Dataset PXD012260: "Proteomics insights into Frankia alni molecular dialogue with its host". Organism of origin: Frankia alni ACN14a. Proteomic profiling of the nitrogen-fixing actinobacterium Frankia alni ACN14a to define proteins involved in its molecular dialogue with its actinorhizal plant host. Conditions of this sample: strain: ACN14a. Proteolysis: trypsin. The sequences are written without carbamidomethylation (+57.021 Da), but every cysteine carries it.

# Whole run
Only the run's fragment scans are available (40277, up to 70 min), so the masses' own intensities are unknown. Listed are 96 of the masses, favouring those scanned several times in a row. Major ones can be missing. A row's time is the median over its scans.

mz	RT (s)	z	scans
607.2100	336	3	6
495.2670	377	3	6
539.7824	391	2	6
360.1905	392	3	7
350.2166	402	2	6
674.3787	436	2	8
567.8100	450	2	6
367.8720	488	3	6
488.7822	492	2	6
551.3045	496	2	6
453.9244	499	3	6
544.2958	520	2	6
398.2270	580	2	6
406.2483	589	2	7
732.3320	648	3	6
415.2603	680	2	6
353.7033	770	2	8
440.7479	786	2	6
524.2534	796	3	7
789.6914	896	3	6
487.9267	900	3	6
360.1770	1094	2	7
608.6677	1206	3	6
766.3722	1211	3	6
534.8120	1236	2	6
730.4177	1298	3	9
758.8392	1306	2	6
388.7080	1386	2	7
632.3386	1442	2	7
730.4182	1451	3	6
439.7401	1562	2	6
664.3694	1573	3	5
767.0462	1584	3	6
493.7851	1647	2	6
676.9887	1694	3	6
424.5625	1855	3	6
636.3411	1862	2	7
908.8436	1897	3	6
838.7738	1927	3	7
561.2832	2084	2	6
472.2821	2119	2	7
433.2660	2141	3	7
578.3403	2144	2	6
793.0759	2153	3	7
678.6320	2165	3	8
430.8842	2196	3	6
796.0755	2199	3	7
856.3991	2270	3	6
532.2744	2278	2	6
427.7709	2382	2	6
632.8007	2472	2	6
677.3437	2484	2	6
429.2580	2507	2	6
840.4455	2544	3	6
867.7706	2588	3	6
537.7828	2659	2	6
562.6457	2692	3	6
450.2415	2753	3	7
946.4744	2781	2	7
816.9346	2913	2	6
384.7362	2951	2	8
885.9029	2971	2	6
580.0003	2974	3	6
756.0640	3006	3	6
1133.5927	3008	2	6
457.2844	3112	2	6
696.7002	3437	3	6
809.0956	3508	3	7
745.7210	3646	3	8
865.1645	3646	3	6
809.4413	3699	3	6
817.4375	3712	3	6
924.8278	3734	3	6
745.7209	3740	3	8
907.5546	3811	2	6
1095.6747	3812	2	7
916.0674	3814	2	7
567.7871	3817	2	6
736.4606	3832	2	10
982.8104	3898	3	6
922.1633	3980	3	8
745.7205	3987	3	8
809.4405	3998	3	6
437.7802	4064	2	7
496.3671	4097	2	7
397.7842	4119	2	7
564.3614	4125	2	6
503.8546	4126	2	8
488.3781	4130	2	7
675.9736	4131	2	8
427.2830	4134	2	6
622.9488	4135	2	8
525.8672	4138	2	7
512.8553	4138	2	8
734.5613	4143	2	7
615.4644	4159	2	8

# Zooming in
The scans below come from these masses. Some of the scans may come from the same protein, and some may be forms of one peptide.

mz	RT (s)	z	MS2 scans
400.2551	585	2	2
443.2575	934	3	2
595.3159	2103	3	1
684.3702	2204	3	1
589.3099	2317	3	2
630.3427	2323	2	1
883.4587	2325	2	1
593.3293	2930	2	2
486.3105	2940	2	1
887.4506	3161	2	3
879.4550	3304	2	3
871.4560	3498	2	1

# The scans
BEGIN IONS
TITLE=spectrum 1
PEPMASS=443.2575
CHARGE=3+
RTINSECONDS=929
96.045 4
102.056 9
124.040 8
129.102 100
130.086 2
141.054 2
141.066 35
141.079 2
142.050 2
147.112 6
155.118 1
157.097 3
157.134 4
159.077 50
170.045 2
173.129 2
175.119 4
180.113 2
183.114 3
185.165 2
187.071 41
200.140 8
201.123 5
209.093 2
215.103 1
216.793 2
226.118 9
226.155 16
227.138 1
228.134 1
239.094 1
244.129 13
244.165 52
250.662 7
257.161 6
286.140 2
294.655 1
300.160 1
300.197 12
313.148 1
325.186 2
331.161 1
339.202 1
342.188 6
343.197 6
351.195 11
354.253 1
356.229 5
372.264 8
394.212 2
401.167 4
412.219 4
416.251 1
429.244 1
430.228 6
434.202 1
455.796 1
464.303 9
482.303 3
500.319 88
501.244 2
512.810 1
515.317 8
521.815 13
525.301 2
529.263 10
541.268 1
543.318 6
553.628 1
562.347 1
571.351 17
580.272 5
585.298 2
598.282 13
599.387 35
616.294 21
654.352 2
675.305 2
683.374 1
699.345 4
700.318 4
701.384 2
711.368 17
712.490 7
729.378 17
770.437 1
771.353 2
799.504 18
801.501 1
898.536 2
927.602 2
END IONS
Matched peaks:
mz,ion
147.112,y(1) +K
244.165,y(2) +P
372.264,y(3) +K
500.319,y(5) +GA
250.662,y(5)²⁺
599.387,y(6) +V
300.197,y(6)²⁺
799.504,y(8) +SI
927.602,y(9) +K
464.303,y(9)²⁺
521.815,y(10)²⁺ +D
571.351,y(11)²⁺ +V
187.071,b(2) +GE
286.140,b(3) +V
401.167,b(4) +D
529.263,b(5) +K
616.294,b(6) +S
729.378,b(7) +I
129.102,y(1)-H2O
130.086,y(1)-NH3
226.155,y(2)-H2O
227.138,y(2)-NH3
354.253,y(3)-H2O
512.810,y(10)-H2O²⁺
562.347,y(11)-H2O²⁺
598.282,b(6)-H2O
711.368,b(7)-H2O
159.077,a(2)
701.384,a(7)
157.097,int(VG)
173.129,int(SI-CO)
183.114,int(SI-H2O)
200.140,int(AK)
201.123,int(SI)
215.103,int(VD)
228.134,int(VGA)
244.129,int(DK)
257.161,int(GAK)
331.161,int(DKS)
343.197,int(VDK)
356.229,int(VGAK)
430.228,int(VDKS)
102.056,imm. E
Top hit: GEVDKSIVGAKPK, 99%
Protein: Thioredoxin (trxA, Q0RAP5)

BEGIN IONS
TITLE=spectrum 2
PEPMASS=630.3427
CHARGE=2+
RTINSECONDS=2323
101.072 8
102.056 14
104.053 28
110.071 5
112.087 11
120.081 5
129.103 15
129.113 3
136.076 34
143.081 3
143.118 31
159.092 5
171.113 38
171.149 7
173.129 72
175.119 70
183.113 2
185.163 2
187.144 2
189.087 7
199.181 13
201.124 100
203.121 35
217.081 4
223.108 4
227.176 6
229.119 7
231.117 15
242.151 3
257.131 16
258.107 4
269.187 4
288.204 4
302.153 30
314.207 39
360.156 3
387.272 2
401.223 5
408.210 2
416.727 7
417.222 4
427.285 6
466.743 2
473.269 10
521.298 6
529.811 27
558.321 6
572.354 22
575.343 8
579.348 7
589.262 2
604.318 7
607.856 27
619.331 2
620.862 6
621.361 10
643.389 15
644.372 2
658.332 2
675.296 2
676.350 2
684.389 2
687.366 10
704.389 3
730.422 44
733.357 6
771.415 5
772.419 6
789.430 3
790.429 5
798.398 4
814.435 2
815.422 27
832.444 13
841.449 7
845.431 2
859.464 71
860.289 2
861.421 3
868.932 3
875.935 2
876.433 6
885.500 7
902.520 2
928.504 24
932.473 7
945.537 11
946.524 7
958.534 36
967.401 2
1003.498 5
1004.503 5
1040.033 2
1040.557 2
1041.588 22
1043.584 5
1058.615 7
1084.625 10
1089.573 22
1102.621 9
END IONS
Matched peaks:
mz,ion
175.119,y(1) +R
288.204,y(2) +L
387.272,y(3) +V
572.354,y(5) +GQ
643.389,y(6) +A
730.422,y(7) +S
859.464,y(8) +E
958.534,y(9) +V
1089.573,y(10) +M
171.113,b(2) +AV
302.153,b(3) +M
401.223,b(4) +V
841.449,y(8)-H2O
143.118,a(2)
101.072,imm. Q
102.056,imm. E
104.053,imm. M
112.087,imm. R-NH3
129.113,imm. R
Top hit: AVMVESAGQVLR, 99%
Protein: HNH nuclease domain-containing protein (FRAAL1848, Q0RPN2)
Probably mixed in: TVIIQEMIRR (2+), giving b(2) 201.124, b(3) 314.207, y(4) 575.343, b(6) 684.389, y(5) 704.389, y(6) 832.444, y(7) 945.537, y(8) 1058.615, b(9) 1084.625

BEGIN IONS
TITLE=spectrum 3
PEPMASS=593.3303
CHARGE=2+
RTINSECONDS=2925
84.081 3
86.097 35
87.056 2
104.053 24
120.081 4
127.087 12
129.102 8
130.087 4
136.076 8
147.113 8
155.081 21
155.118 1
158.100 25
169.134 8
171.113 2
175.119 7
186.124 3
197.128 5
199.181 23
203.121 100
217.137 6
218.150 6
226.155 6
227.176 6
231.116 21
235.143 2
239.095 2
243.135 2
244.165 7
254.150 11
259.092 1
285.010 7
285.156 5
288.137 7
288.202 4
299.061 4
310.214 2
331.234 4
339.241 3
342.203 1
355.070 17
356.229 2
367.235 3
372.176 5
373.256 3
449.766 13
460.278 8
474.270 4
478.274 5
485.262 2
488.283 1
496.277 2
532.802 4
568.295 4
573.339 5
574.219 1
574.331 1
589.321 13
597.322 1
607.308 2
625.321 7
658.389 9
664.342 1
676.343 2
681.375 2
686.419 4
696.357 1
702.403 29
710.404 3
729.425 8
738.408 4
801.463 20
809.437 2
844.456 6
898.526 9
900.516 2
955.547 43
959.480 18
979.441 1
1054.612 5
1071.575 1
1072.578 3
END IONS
Matched peaks:
mz,ion
147.113,y(1) +K
218.150,y(2) +A
331.234,y(3) +I
460.278,y(4) +E
589.321,y(5) +E
702.403,y(6) +L
898.526,y(8) +PV
449.766,y(8)²⁺
955.547,y(9) +G
478.274,y(9)²⁺
1054.612,y(10) +V
231.116,b(2) +MV
288.137,b(3) +G
129.102,y(1)-H2O
130.087,y(1)-NH3
203.121,a(2)
127.087,int(GP-CO)
155.081,int(GP)
169.134,int(PV-CO)
197.128,int(PV)
243.135,int(LE)
254.150,int(VGP)
259.092,int(EE)
310.214,int(PVL)
342.203,int(VLE)
367.235,int(GPVL)
372.176,int(LEE)
485.262,int(LEEI)
568.295,int(PVLEE)
84.081,imm. K-NH3
86.097,imm. L/I
104.053,imm. M
Top hit: MVGPVLEEIAK, 99%
Protein: Thioredoxin (trxA, Q0RAP5)

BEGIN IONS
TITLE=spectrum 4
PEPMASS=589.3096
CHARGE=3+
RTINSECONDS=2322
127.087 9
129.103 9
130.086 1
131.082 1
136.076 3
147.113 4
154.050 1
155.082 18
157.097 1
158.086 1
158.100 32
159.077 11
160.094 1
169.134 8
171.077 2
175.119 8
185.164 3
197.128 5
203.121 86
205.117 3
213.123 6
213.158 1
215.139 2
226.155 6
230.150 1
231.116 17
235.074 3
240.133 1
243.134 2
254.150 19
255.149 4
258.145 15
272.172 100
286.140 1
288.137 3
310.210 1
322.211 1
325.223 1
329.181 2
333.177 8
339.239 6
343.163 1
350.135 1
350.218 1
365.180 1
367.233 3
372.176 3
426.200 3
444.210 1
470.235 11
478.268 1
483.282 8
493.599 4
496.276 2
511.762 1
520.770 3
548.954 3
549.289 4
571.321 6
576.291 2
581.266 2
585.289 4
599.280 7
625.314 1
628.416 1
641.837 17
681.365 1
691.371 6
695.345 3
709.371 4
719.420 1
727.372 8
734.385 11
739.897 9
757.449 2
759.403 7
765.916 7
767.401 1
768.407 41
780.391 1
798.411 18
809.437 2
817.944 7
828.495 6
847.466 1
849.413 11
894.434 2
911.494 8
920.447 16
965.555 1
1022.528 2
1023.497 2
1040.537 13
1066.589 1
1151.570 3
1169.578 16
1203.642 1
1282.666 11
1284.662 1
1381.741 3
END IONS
Compared with scan 3, the neutral mass is about 580.26 Da heavier. The peaks in common include that scan's b(2), b(3) and y(1). Shifted by that mass: scan 3's y(2) to 798.411 (y(7) here), y(3) to 911.494 (y(8) here), y(4) to 1040.537 (y(9) here), y(5) to 1169.578 (y(10) here), y(6) to 1282.666 (y(11) here).
Matched peaks:
mz,ion
147.113,y(1) +K
333.177,y(3) +GE
470.235,y(4) +H
599.280,y(5) +E
727.372,y(6) +K
798.411,y(7) +A
911.494,y(8) +I
1040.537,y(9) +E
520.770,y(9)²⁺
1169.578,y(10) +E
585.289,y(10)²⁺
1282.666,y(11) +L
641.837,y(11)²⁺
1381.741,y(12) +V
691.371,y(12)²⁺
739.897,y(13)²⁺ +P
493.599,y(13)³⁺
768.407,y(14)²⁺ +G
817.944,y(15)²⁺ +V
231.116,b(2) +MV
288.137,b(3) +G
129.103,y(1)-H2O
130.086,y(1)-NH3
258.145,y(2)-H2O
158.086,y(3)-H2O²⁺
581.266,y(5)-H2O
1022.528,y(9)-H2O
511.762,y(9)-H2O²⁺
1151.570,y(10)-H2O
576.291,y(10)-H2O²⁺
759.403,y(14)-H2O²⁺
203.121,a(2)
127.087,int(GP-CO)
155.082,int(GP)
157.097,int(VG)
169.134,int(PV-CO)
185.164,int(VL-CO)
197.128,int(PV)
213.158,int(VL)
215.139,int(LE-CO)
243.134,int(LE)
254.150,int(VGP)
310.210,int(PVL)
329.181,int(AKE)
367.233,int(GPVL)
372.176,int(LEE)
Top hit: MVGPVLEEIAKEHGEK, 99%
Protein: Thioredoxin (trxA, Q0RAP5)

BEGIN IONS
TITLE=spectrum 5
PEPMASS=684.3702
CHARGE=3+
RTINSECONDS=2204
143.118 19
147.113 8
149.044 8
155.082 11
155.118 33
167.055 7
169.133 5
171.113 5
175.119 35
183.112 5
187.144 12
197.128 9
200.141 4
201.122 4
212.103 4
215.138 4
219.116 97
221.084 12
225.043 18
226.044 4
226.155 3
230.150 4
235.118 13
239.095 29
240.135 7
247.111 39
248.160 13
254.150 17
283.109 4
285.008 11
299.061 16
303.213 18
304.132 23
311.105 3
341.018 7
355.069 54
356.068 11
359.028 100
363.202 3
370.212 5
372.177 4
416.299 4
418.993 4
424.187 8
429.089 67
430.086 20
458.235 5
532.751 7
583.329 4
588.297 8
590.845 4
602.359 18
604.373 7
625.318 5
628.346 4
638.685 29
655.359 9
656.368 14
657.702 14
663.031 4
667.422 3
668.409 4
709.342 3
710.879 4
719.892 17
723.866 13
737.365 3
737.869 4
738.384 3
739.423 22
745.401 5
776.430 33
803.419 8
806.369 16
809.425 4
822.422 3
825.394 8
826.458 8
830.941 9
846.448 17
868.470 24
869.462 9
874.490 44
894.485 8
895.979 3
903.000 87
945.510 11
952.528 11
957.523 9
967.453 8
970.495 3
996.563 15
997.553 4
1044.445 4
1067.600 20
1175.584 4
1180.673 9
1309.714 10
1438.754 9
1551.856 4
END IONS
Matched peaks:
mz,ion
175.119,y(1) +R
416.299,y(3) +KL
602.359,y(5) +GE
739.423,y(6) +H
370.212,y(6)²⁺
868.470,y(7) +E
996.563,y(8) +K
1067.600,y(9) +A
1180.673,y(10) +I
590.845,y(10)²⁺
1309.714,y(11) +E
655.359,y(11)²⁺
1438.754,y(12) +E
719.892,y(12)²⁺
1551.856,y(13) +L
776.430,y(13)²⁺
874.490,y(15)²⁺ +PV
903.000,y(16)²⁺ +G
952.528,y(17)²⁺ +V
247.111,b(2) +M(ox)V
304.132,b(3) +G
200.141,y(3)-NH3²⁺
710.879,y(12)-H2O²⁺
894.485,y(16)-NH3²⁺
183.112,b(2)-CH4SO
240.135,b(3)-CH4SO
583.329,b(11)-H2O²⁺
219.116,a(2)
254.150,int(VGP)
372.177,int(LEE)
Top hit: M(ox)VGPVLEEIAKEHGEKLR, 99%
Protein: Thioredoxin (trxA, Q0RAP5)

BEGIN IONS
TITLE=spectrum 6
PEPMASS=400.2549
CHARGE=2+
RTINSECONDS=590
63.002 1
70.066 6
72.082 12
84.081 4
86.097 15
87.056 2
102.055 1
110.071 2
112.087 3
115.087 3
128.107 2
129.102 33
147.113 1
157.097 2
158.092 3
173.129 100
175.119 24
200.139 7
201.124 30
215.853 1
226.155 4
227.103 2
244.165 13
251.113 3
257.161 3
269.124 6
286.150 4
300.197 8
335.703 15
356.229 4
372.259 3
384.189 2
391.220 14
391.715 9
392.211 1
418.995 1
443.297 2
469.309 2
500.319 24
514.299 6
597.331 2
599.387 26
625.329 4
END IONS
Against scan 1, this peptide measures about 528.26 Da lighter. The peaks in common include scan 1's y(1), y(2), y(3), y(5) and y(6). Moved by the same mass: that scan's b(7) to 201.124 (b(2) here).
Matched peaks:
mz,ion
147.113,y(1) +K
244.165,y(2) +P
372.259,y(3) +K
443.297,y(4) +A
500.319,y(5) +G
599.387,y(6) +V
201.124,b(2) +SI
129.102,y(1)-H2O
226.155,y(2)-H2O
173.129,a(2)
157.097,int(VG)
200.139,int(AK)
257.161,int(GAK)
356.229,int(VGAK)
70.066,imm. P
72.082,imm. V
84.081,imm. K-NH3
86.097,imm. L/I
Top hit: SIVGAKPK, 99%
Protein: Thioredoxin (trxA, Q0RAP5)

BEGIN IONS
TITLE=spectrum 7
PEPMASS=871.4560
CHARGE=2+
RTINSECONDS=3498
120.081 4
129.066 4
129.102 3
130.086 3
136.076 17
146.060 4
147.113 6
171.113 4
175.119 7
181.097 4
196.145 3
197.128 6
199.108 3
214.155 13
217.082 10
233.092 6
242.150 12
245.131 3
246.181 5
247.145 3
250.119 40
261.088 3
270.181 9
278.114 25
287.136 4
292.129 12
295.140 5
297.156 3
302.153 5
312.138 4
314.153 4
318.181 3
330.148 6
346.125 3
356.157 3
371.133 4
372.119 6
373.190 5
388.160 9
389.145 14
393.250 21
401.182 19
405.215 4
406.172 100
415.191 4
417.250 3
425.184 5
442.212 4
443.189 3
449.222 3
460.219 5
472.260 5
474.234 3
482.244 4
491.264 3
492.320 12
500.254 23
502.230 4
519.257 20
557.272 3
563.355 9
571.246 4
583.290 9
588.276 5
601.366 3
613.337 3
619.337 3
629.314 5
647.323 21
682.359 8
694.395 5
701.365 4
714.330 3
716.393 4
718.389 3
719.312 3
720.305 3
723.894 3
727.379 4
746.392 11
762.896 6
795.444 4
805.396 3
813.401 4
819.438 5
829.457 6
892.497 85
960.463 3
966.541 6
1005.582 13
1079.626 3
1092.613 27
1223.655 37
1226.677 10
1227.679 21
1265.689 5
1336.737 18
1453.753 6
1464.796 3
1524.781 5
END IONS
Matched peaks:
mz,ion
147.113,y(1) +K
246.181,y(2) +V
393.250,y(3) +F
492.320,y(4) +V
563.355,y(5) +A
694.395,y(6) +M
795.444,y(7) +T
892.497,y(8) +P
1005.582,y(9) +I
1092.613,y(10) +S
1223.655,y(11) +M
1336.737,y(12) +I
1464.796,y(13) +Q
278.114,b(2) +NY
406.172,b(3) +Q
519.257,b(4) +I
129.102,y(1)-H2O
130.086,y(1)-NH3
723.894,y(13)-H2O²⁺
261.088,b(2)-NH3
388.160,b(3)-H2O
389.145,b(3)-NH3
502.230,b(4)-NH3
719.312,b(6)-H2O
720.305,b(6)-NH3
250.119,a(2)
491.264,a(4)
171.113,int(AV)
181.097,int(PT-H2O)
199.108,int(PT)
214.155,int(QI-CO)
242.150,int(QI)
245.131,int(IM)
247.145,int(VF)
292.129,int(YQ)
302.153,int(MAV)
312.138,int(PTM-H2O)
318.181,int(AVF)
330.148,int(PTM)
373.190,int(QIM)
405.215,int(YQI)
417.250,int(AVFV)
449.222,int(MAVF)
460.219,int(QIMS)
500.254,int(PTMAV)
647.323,int(PTMAVF)
120.081,imm. F
136.076,imm. Y
Top hit: NYQIMSIPTMAVFVK, 99%
Protein: Thioredoxin (trxA, Q0RAP5)
Probably mixed in: TDEETGQTIIAGMGELHLDVLVDR (3+), giving y(1) 175.119, b(2) 217.082, b(3) 346.125, y(5) 601.366, y(6) 716.393, y(8) 966.541, y(9) 1079.626, y(11) 1265.689, y(13) 1453.753, y(14) 1524.781

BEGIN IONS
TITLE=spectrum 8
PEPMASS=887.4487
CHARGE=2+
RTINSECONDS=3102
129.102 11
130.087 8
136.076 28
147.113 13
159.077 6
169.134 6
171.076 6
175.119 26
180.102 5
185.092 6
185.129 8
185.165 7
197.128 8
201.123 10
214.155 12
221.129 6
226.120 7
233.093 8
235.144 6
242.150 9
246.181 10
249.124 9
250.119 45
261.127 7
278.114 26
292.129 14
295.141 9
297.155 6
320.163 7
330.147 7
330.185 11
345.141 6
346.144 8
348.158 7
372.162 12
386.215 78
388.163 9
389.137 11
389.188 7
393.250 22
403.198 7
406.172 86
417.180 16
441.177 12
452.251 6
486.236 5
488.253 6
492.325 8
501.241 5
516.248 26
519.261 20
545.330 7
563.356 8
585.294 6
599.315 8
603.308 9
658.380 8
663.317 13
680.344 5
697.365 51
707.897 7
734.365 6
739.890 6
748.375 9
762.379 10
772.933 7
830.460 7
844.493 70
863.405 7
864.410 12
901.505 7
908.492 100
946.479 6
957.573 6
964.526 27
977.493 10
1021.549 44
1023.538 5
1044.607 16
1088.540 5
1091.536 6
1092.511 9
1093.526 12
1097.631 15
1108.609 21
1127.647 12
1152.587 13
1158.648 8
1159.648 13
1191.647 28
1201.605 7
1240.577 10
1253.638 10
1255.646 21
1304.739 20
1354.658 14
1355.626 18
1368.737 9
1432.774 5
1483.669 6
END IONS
Relative to scan 7, the neutral mass is about 31.99 Da heavier. Shared peaks include that scan's b(2), b(3), b(4), y(1), y(2), y(3) and y(5). Shifted by that mass: scan 7's y(11) to 1255.646, y(12) to 1368.737.
Matched peaks:
mz,ion
147.113,y(1) +K
246.181,y(2) +V
393.250,y(3) +F
563.356,y(5) +AV
908.492,y(8) +PTM(ox)
1108.609,y(10) +SI
1255.646,y(11) +M(ox)
1368.737,y(12) +I
278.114,b(2) +NY
406.172,b(3) +Q
519.261,b(4) +I
129.102,y(1)-H2O
130.087,y(1)-NH3
844.493,y(8)-CH4SO
957.573,y(9)-CH4SO
1044.607,y(10)-CH4SO
1191.647,y(11)-CH4SO
1304.739,y(12)-CH4SO
739.890,y(13)-H2O²⁺
388.163,b(3)-H2O
501.241,b(4)-H2O
250.119,a(2)
330.147,int(IM(ox)S-H2O)
346.144,int(PTM(ox))
348.158,int(IM(ox)S)
389.188,int(QIM(ox))
417.180,int(PTM(ox)A)
516.248,int(PTM(ox)AV)
663.317,int(PTM(ox)AVF)
136.076,imm. Y
Top hit: NYQIM(ox)SIPTM(ox)AVFVK, 99%
Protein: Thioredoxin (trxA, Q0RAP5)

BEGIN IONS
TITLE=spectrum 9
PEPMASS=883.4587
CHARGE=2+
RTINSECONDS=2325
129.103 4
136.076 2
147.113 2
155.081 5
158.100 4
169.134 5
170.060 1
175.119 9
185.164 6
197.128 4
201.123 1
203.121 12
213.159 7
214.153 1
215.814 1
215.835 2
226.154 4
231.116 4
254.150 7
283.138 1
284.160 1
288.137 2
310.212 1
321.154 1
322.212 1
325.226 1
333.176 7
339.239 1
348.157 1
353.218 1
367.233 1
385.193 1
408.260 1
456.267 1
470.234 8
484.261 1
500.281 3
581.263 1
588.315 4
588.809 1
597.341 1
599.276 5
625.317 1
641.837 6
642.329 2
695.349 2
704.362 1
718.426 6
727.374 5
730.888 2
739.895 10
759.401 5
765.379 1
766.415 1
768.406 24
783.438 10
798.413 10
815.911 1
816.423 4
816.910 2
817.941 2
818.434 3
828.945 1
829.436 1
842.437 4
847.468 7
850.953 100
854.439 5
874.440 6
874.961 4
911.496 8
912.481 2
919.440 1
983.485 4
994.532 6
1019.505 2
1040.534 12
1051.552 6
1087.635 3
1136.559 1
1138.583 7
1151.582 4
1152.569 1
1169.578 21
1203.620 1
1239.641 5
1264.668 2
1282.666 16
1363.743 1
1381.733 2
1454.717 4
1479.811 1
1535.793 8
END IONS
Same neutral mass as scan 4, in a different charge state and at about the same time. Shared peaks include that scan's y(9), y(10), y(11), y(11)²⁺, y(12), y(13)²⁺, y(14)²⁺ and y(15)²⁺.
Matched peaks:
mz,ion
147.113,y(1) +K
333.176,y(3) +GE
470.234,y(4) +H
599.276,y(5) +E
727.374,y(6) +K
798.413,y(7) +A
911.496,y(8) +I
1040.534,y(9) +E
1169.578,y(10) +E
1282.666,y(11) +L
641.837,y(11)²⁺
1381.733,y(12) +V
739.895,y(13)²⁺ +P
1535.793,y(14) +G
768.406,y(14)²⁺
817.941,y(15)²⁺ +V
231.116,b(2) +MV
288.137,b(3) +G
385.193,b(4) +P
484.261,b(5) +V
597.341,b(6) +L
129.103,y(1)-H2O
581.263,y(5)-H2O
1151.582,y(10)-H2O
1152.569,y(10)-NH3
1264.668,y(11)-H2O
730.888,y(13)-H2O²⁺
759.401,y(14)-H2O²⁺
203.121,a(2)
456.267,a(5)
874.961,precursor-NH3²⁺
155.081,int(GP)
169.134,int(PV-CO)
197.128,int(PV)
254.150,int(VGP)
310.212,int(PVL)
353.218,int(VGPV)
367.233,int(GPVL)
Top hit: MVGPVLEEIAKEHGEK, 99%
Protein: Thioredoxin (trxA, Q0RAP5)
Probably mixed in: IVVSGATSGPNPPAELTR (2+), giving y(1) 175.119, b(2) 213.159, y(7) 783.438, y(9) 994.532, y(10) 1051.552, y(11) 1138.583, y(15) 1454.717

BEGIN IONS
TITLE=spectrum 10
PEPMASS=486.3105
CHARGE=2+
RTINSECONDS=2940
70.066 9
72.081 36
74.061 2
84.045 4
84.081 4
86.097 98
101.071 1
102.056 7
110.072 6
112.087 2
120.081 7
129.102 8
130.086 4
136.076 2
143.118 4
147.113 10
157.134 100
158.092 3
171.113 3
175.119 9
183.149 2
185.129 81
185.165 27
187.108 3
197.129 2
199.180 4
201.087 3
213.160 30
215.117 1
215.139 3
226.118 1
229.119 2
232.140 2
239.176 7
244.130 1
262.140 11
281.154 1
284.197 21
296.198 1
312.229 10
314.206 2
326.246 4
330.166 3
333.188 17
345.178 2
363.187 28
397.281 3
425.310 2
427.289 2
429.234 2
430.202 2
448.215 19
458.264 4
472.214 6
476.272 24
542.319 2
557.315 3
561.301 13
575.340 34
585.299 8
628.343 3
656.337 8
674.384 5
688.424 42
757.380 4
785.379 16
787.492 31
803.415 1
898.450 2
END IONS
Matched peaks:
mz,ion
147.113,y(1) +K
262.140,y(2) +D
363.187,y(3) +T
476.272,y(4) +L
575.340,y(5) +V
688.424,y(6) +L
787.492,y(7) +V
185.129,b(2) +AL
284.197,b(3) +V
397.281,b(4) +L
129.102,y(1)-H2O
130.086,y(1)-NH3
244.130,y(2)-H2O
345.178,y(3)-H2O
458.264,y(4)-H2O
157.134,a(2)
185.165,int(LV-CO)
197.129,int(LT-H2O)
213.160,int(LV)
215.139,int(LT)
296.198,int(VLT-H2O)
312.229,int(VLV)
314.206,int(VLT)
326.246,int(LVL)
330.166,int(LTD)
425.310,int(LVLV)
427.289,int(LVLT)
429.234,int(VLTD)
72.081,imm. V
74.061,imm. T
84.081,imm. K-NH3
86.097,imm. L/I
Top hit: ALVLVLTDK, 99%
Protein: HNH nuclease domain-containing protein (FRAAL1848, Q0RPN2)
Probably mixed in: DRAELAELLDTGR (3+), giving y(1) 175.119, y(2) 232.140, y(3) 333.188, y(4) 448.215, b(4) 472.214, y(5) 561.301, b(5) 585.299, b(6) 656.337, y(6) 674.384, b(7) 785.379

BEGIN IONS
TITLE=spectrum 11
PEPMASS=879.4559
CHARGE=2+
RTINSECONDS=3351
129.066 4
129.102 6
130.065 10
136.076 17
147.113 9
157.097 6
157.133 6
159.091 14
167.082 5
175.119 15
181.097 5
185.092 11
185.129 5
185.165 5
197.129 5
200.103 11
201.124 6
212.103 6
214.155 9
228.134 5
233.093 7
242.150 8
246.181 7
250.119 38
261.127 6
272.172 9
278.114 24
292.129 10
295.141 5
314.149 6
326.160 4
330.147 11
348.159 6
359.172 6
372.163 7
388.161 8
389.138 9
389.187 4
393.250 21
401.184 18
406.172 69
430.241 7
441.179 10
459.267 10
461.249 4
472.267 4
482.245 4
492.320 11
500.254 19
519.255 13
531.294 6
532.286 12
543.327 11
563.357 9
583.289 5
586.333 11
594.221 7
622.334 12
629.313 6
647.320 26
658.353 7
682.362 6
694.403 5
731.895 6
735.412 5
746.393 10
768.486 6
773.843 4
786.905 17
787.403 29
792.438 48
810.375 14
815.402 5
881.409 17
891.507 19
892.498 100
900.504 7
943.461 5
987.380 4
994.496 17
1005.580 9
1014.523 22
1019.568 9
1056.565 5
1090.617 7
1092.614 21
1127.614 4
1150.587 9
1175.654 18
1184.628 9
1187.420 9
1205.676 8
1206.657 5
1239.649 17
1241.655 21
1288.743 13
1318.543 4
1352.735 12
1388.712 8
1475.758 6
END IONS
Relative to scan 8, this peptide measures about 15.99 Da lighter. Recurring here: scan 8's b(2), b(3), b(4), y(1), y(2), y(3) and y(5). Shifted by that mass: scan 8's y(8) to 892.498, y(10) to 1092.614, y(11) to 1239.649, y(12) to 1352.735.
Matched peaks:
mz,ion
147.113,y(1) +K
246.181,y(2) +V
393.250,y(3) +F
492.320,y(4) +V
563.357,y(5) +A
694.403,y(6) +M
892.498,y(8) +PT
1005.580,y(9) +I
1092.614,y(10) +S
1239.649,y(11) +M(ox)
1352.735,y(12) +I
278.114,b(2) +NY
406.172,b(3) +Q
519.255,b(4) +I
129.102,y(1)-H2O
1175.654,y(11)-CH4SO
1288.743,y(12)-CH4SO
731.895,y(13)-H2O²⁺
388.161,b(3)-H2O
250.119,a(2)
330.147,int(PTM)
348.159,int(IM(ox)S)
389.187,int(QIM(ox))
401.184,int(PTMA)
500.254,int(PTMAV)
647.320,int(PTMAVF)
136.076,imm. Y
Top hit: NYQIM(ox)SIPTMAVFVK, 99%
Protein: Thioredoxin (trxA, Q0RAP5)
Probably mixed in: AQLNAATTTVQGSGWGVLAYDATGQR (3+), giving y(1) 175.119, b(2) 200.103, y(4) 461.249, y(5) 532.286, y(7) 810.375, y(8) 881.409, y(9) 994.496, y(11) 1150.587

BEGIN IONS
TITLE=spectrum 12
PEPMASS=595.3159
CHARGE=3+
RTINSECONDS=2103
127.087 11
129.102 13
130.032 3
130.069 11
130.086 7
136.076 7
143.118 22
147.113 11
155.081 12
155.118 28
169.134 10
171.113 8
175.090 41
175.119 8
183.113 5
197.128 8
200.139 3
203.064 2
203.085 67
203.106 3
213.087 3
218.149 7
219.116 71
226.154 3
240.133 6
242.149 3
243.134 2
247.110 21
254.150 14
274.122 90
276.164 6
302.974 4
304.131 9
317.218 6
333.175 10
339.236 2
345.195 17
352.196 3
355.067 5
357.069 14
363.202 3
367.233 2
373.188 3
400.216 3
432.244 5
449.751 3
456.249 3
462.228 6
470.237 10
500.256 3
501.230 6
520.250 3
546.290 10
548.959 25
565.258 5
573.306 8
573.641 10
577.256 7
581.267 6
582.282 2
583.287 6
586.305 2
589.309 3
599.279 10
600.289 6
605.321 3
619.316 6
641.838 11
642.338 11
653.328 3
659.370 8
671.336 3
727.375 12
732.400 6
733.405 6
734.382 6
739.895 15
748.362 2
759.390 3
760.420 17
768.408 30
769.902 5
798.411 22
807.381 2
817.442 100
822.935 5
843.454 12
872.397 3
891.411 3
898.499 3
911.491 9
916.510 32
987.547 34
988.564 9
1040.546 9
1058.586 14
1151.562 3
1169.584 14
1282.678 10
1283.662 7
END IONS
Matched peaks:
mz,ion
147.113,y(1) +K
333.175,y(3) +GE
470.237,y(4) +H
599.279,y(5) +E
727.375,y(6) +K
798.411,y(7) +A
911.491,y(8) +I
456.249,y(8)²⁺
1040.546,y(9) +E
1169.584,y(10) +E
1282.678,y(11) +L
641.838,y(11)²⁺
739.895,y(13)²⁺ +PV
768.408,y(14)²⁺ +G
247.110,b(2) +M(ox)V
304.131,b(3) +G
500.256,b(5) +PV
129.102,y(1)-H2O
130.086,y(1)-NH3
130.069,y(2)-NH3²⁺
581.267,y(5)-H2O
1151.562,y(10)-H2O
759.390,y(14)-H2O²⁺
183.113,b(2)-CH4SO
240.133,b(3)-CH4SO
219.116,a(2)
573.306,precursor-CH4SO³⁺
254.150,int(VGP)
367.233,int(GPVL)
573.641,precursor-CH4SO³⁺ iso1
642.338,y(11)²⁺ iso1
Top hit: M(ox)VGPVLEEIAKEHGEK isolated at M+2, 90%
Protein: Thioredoxin (trxA, Q0RAP5)

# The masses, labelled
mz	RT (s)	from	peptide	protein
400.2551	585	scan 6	SIVGAKPK	trxA
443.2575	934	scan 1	GEVDKSIVGAKPK	trxA
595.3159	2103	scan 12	M(ox)VGPVLEEIAKEHGEK isolated at M+2	trxA
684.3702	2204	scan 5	M(ox)VGPVLEEIAKEHGEKLR	trxA
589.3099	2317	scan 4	MVGPVLEEIAKEHGEK	trxA
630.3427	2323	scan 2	AVMVESAGQVLR	HNH nuclease domain-containing protein (Q0RPN2)
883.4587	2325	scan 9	MVGPVLEEIAKEHGEK	trxA
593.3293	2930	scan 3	MVGPVLEEIAK	trxA
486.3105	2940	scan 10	ALVLVLTDK	HNH nuclease domain-containing protein (Q0RPN2)
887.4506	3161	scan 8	NYQIM(ox)SIPTM(ox)AVFVK	trxA
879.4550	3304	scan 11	NYQIM(ox)SIPTMAVFVK	trxA
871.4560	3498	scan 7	NYQIMSIPTMAVFVK	trxA

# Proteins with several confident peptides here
- Scans 1, 3, 4, 5, 6, 7, 8, 9, 11 and 12: 6 peptides of Thioredoxin (trxA, Q0RAP5). These scans cover residues 37-54 and 69-96 of its 107 residues.
- Scans 2 and 10: 2 peptides of HNH nuclease domain-containing protein (FRAAL1848, Q0RPN2). These scans cover residues 22-42 of its 171 residues.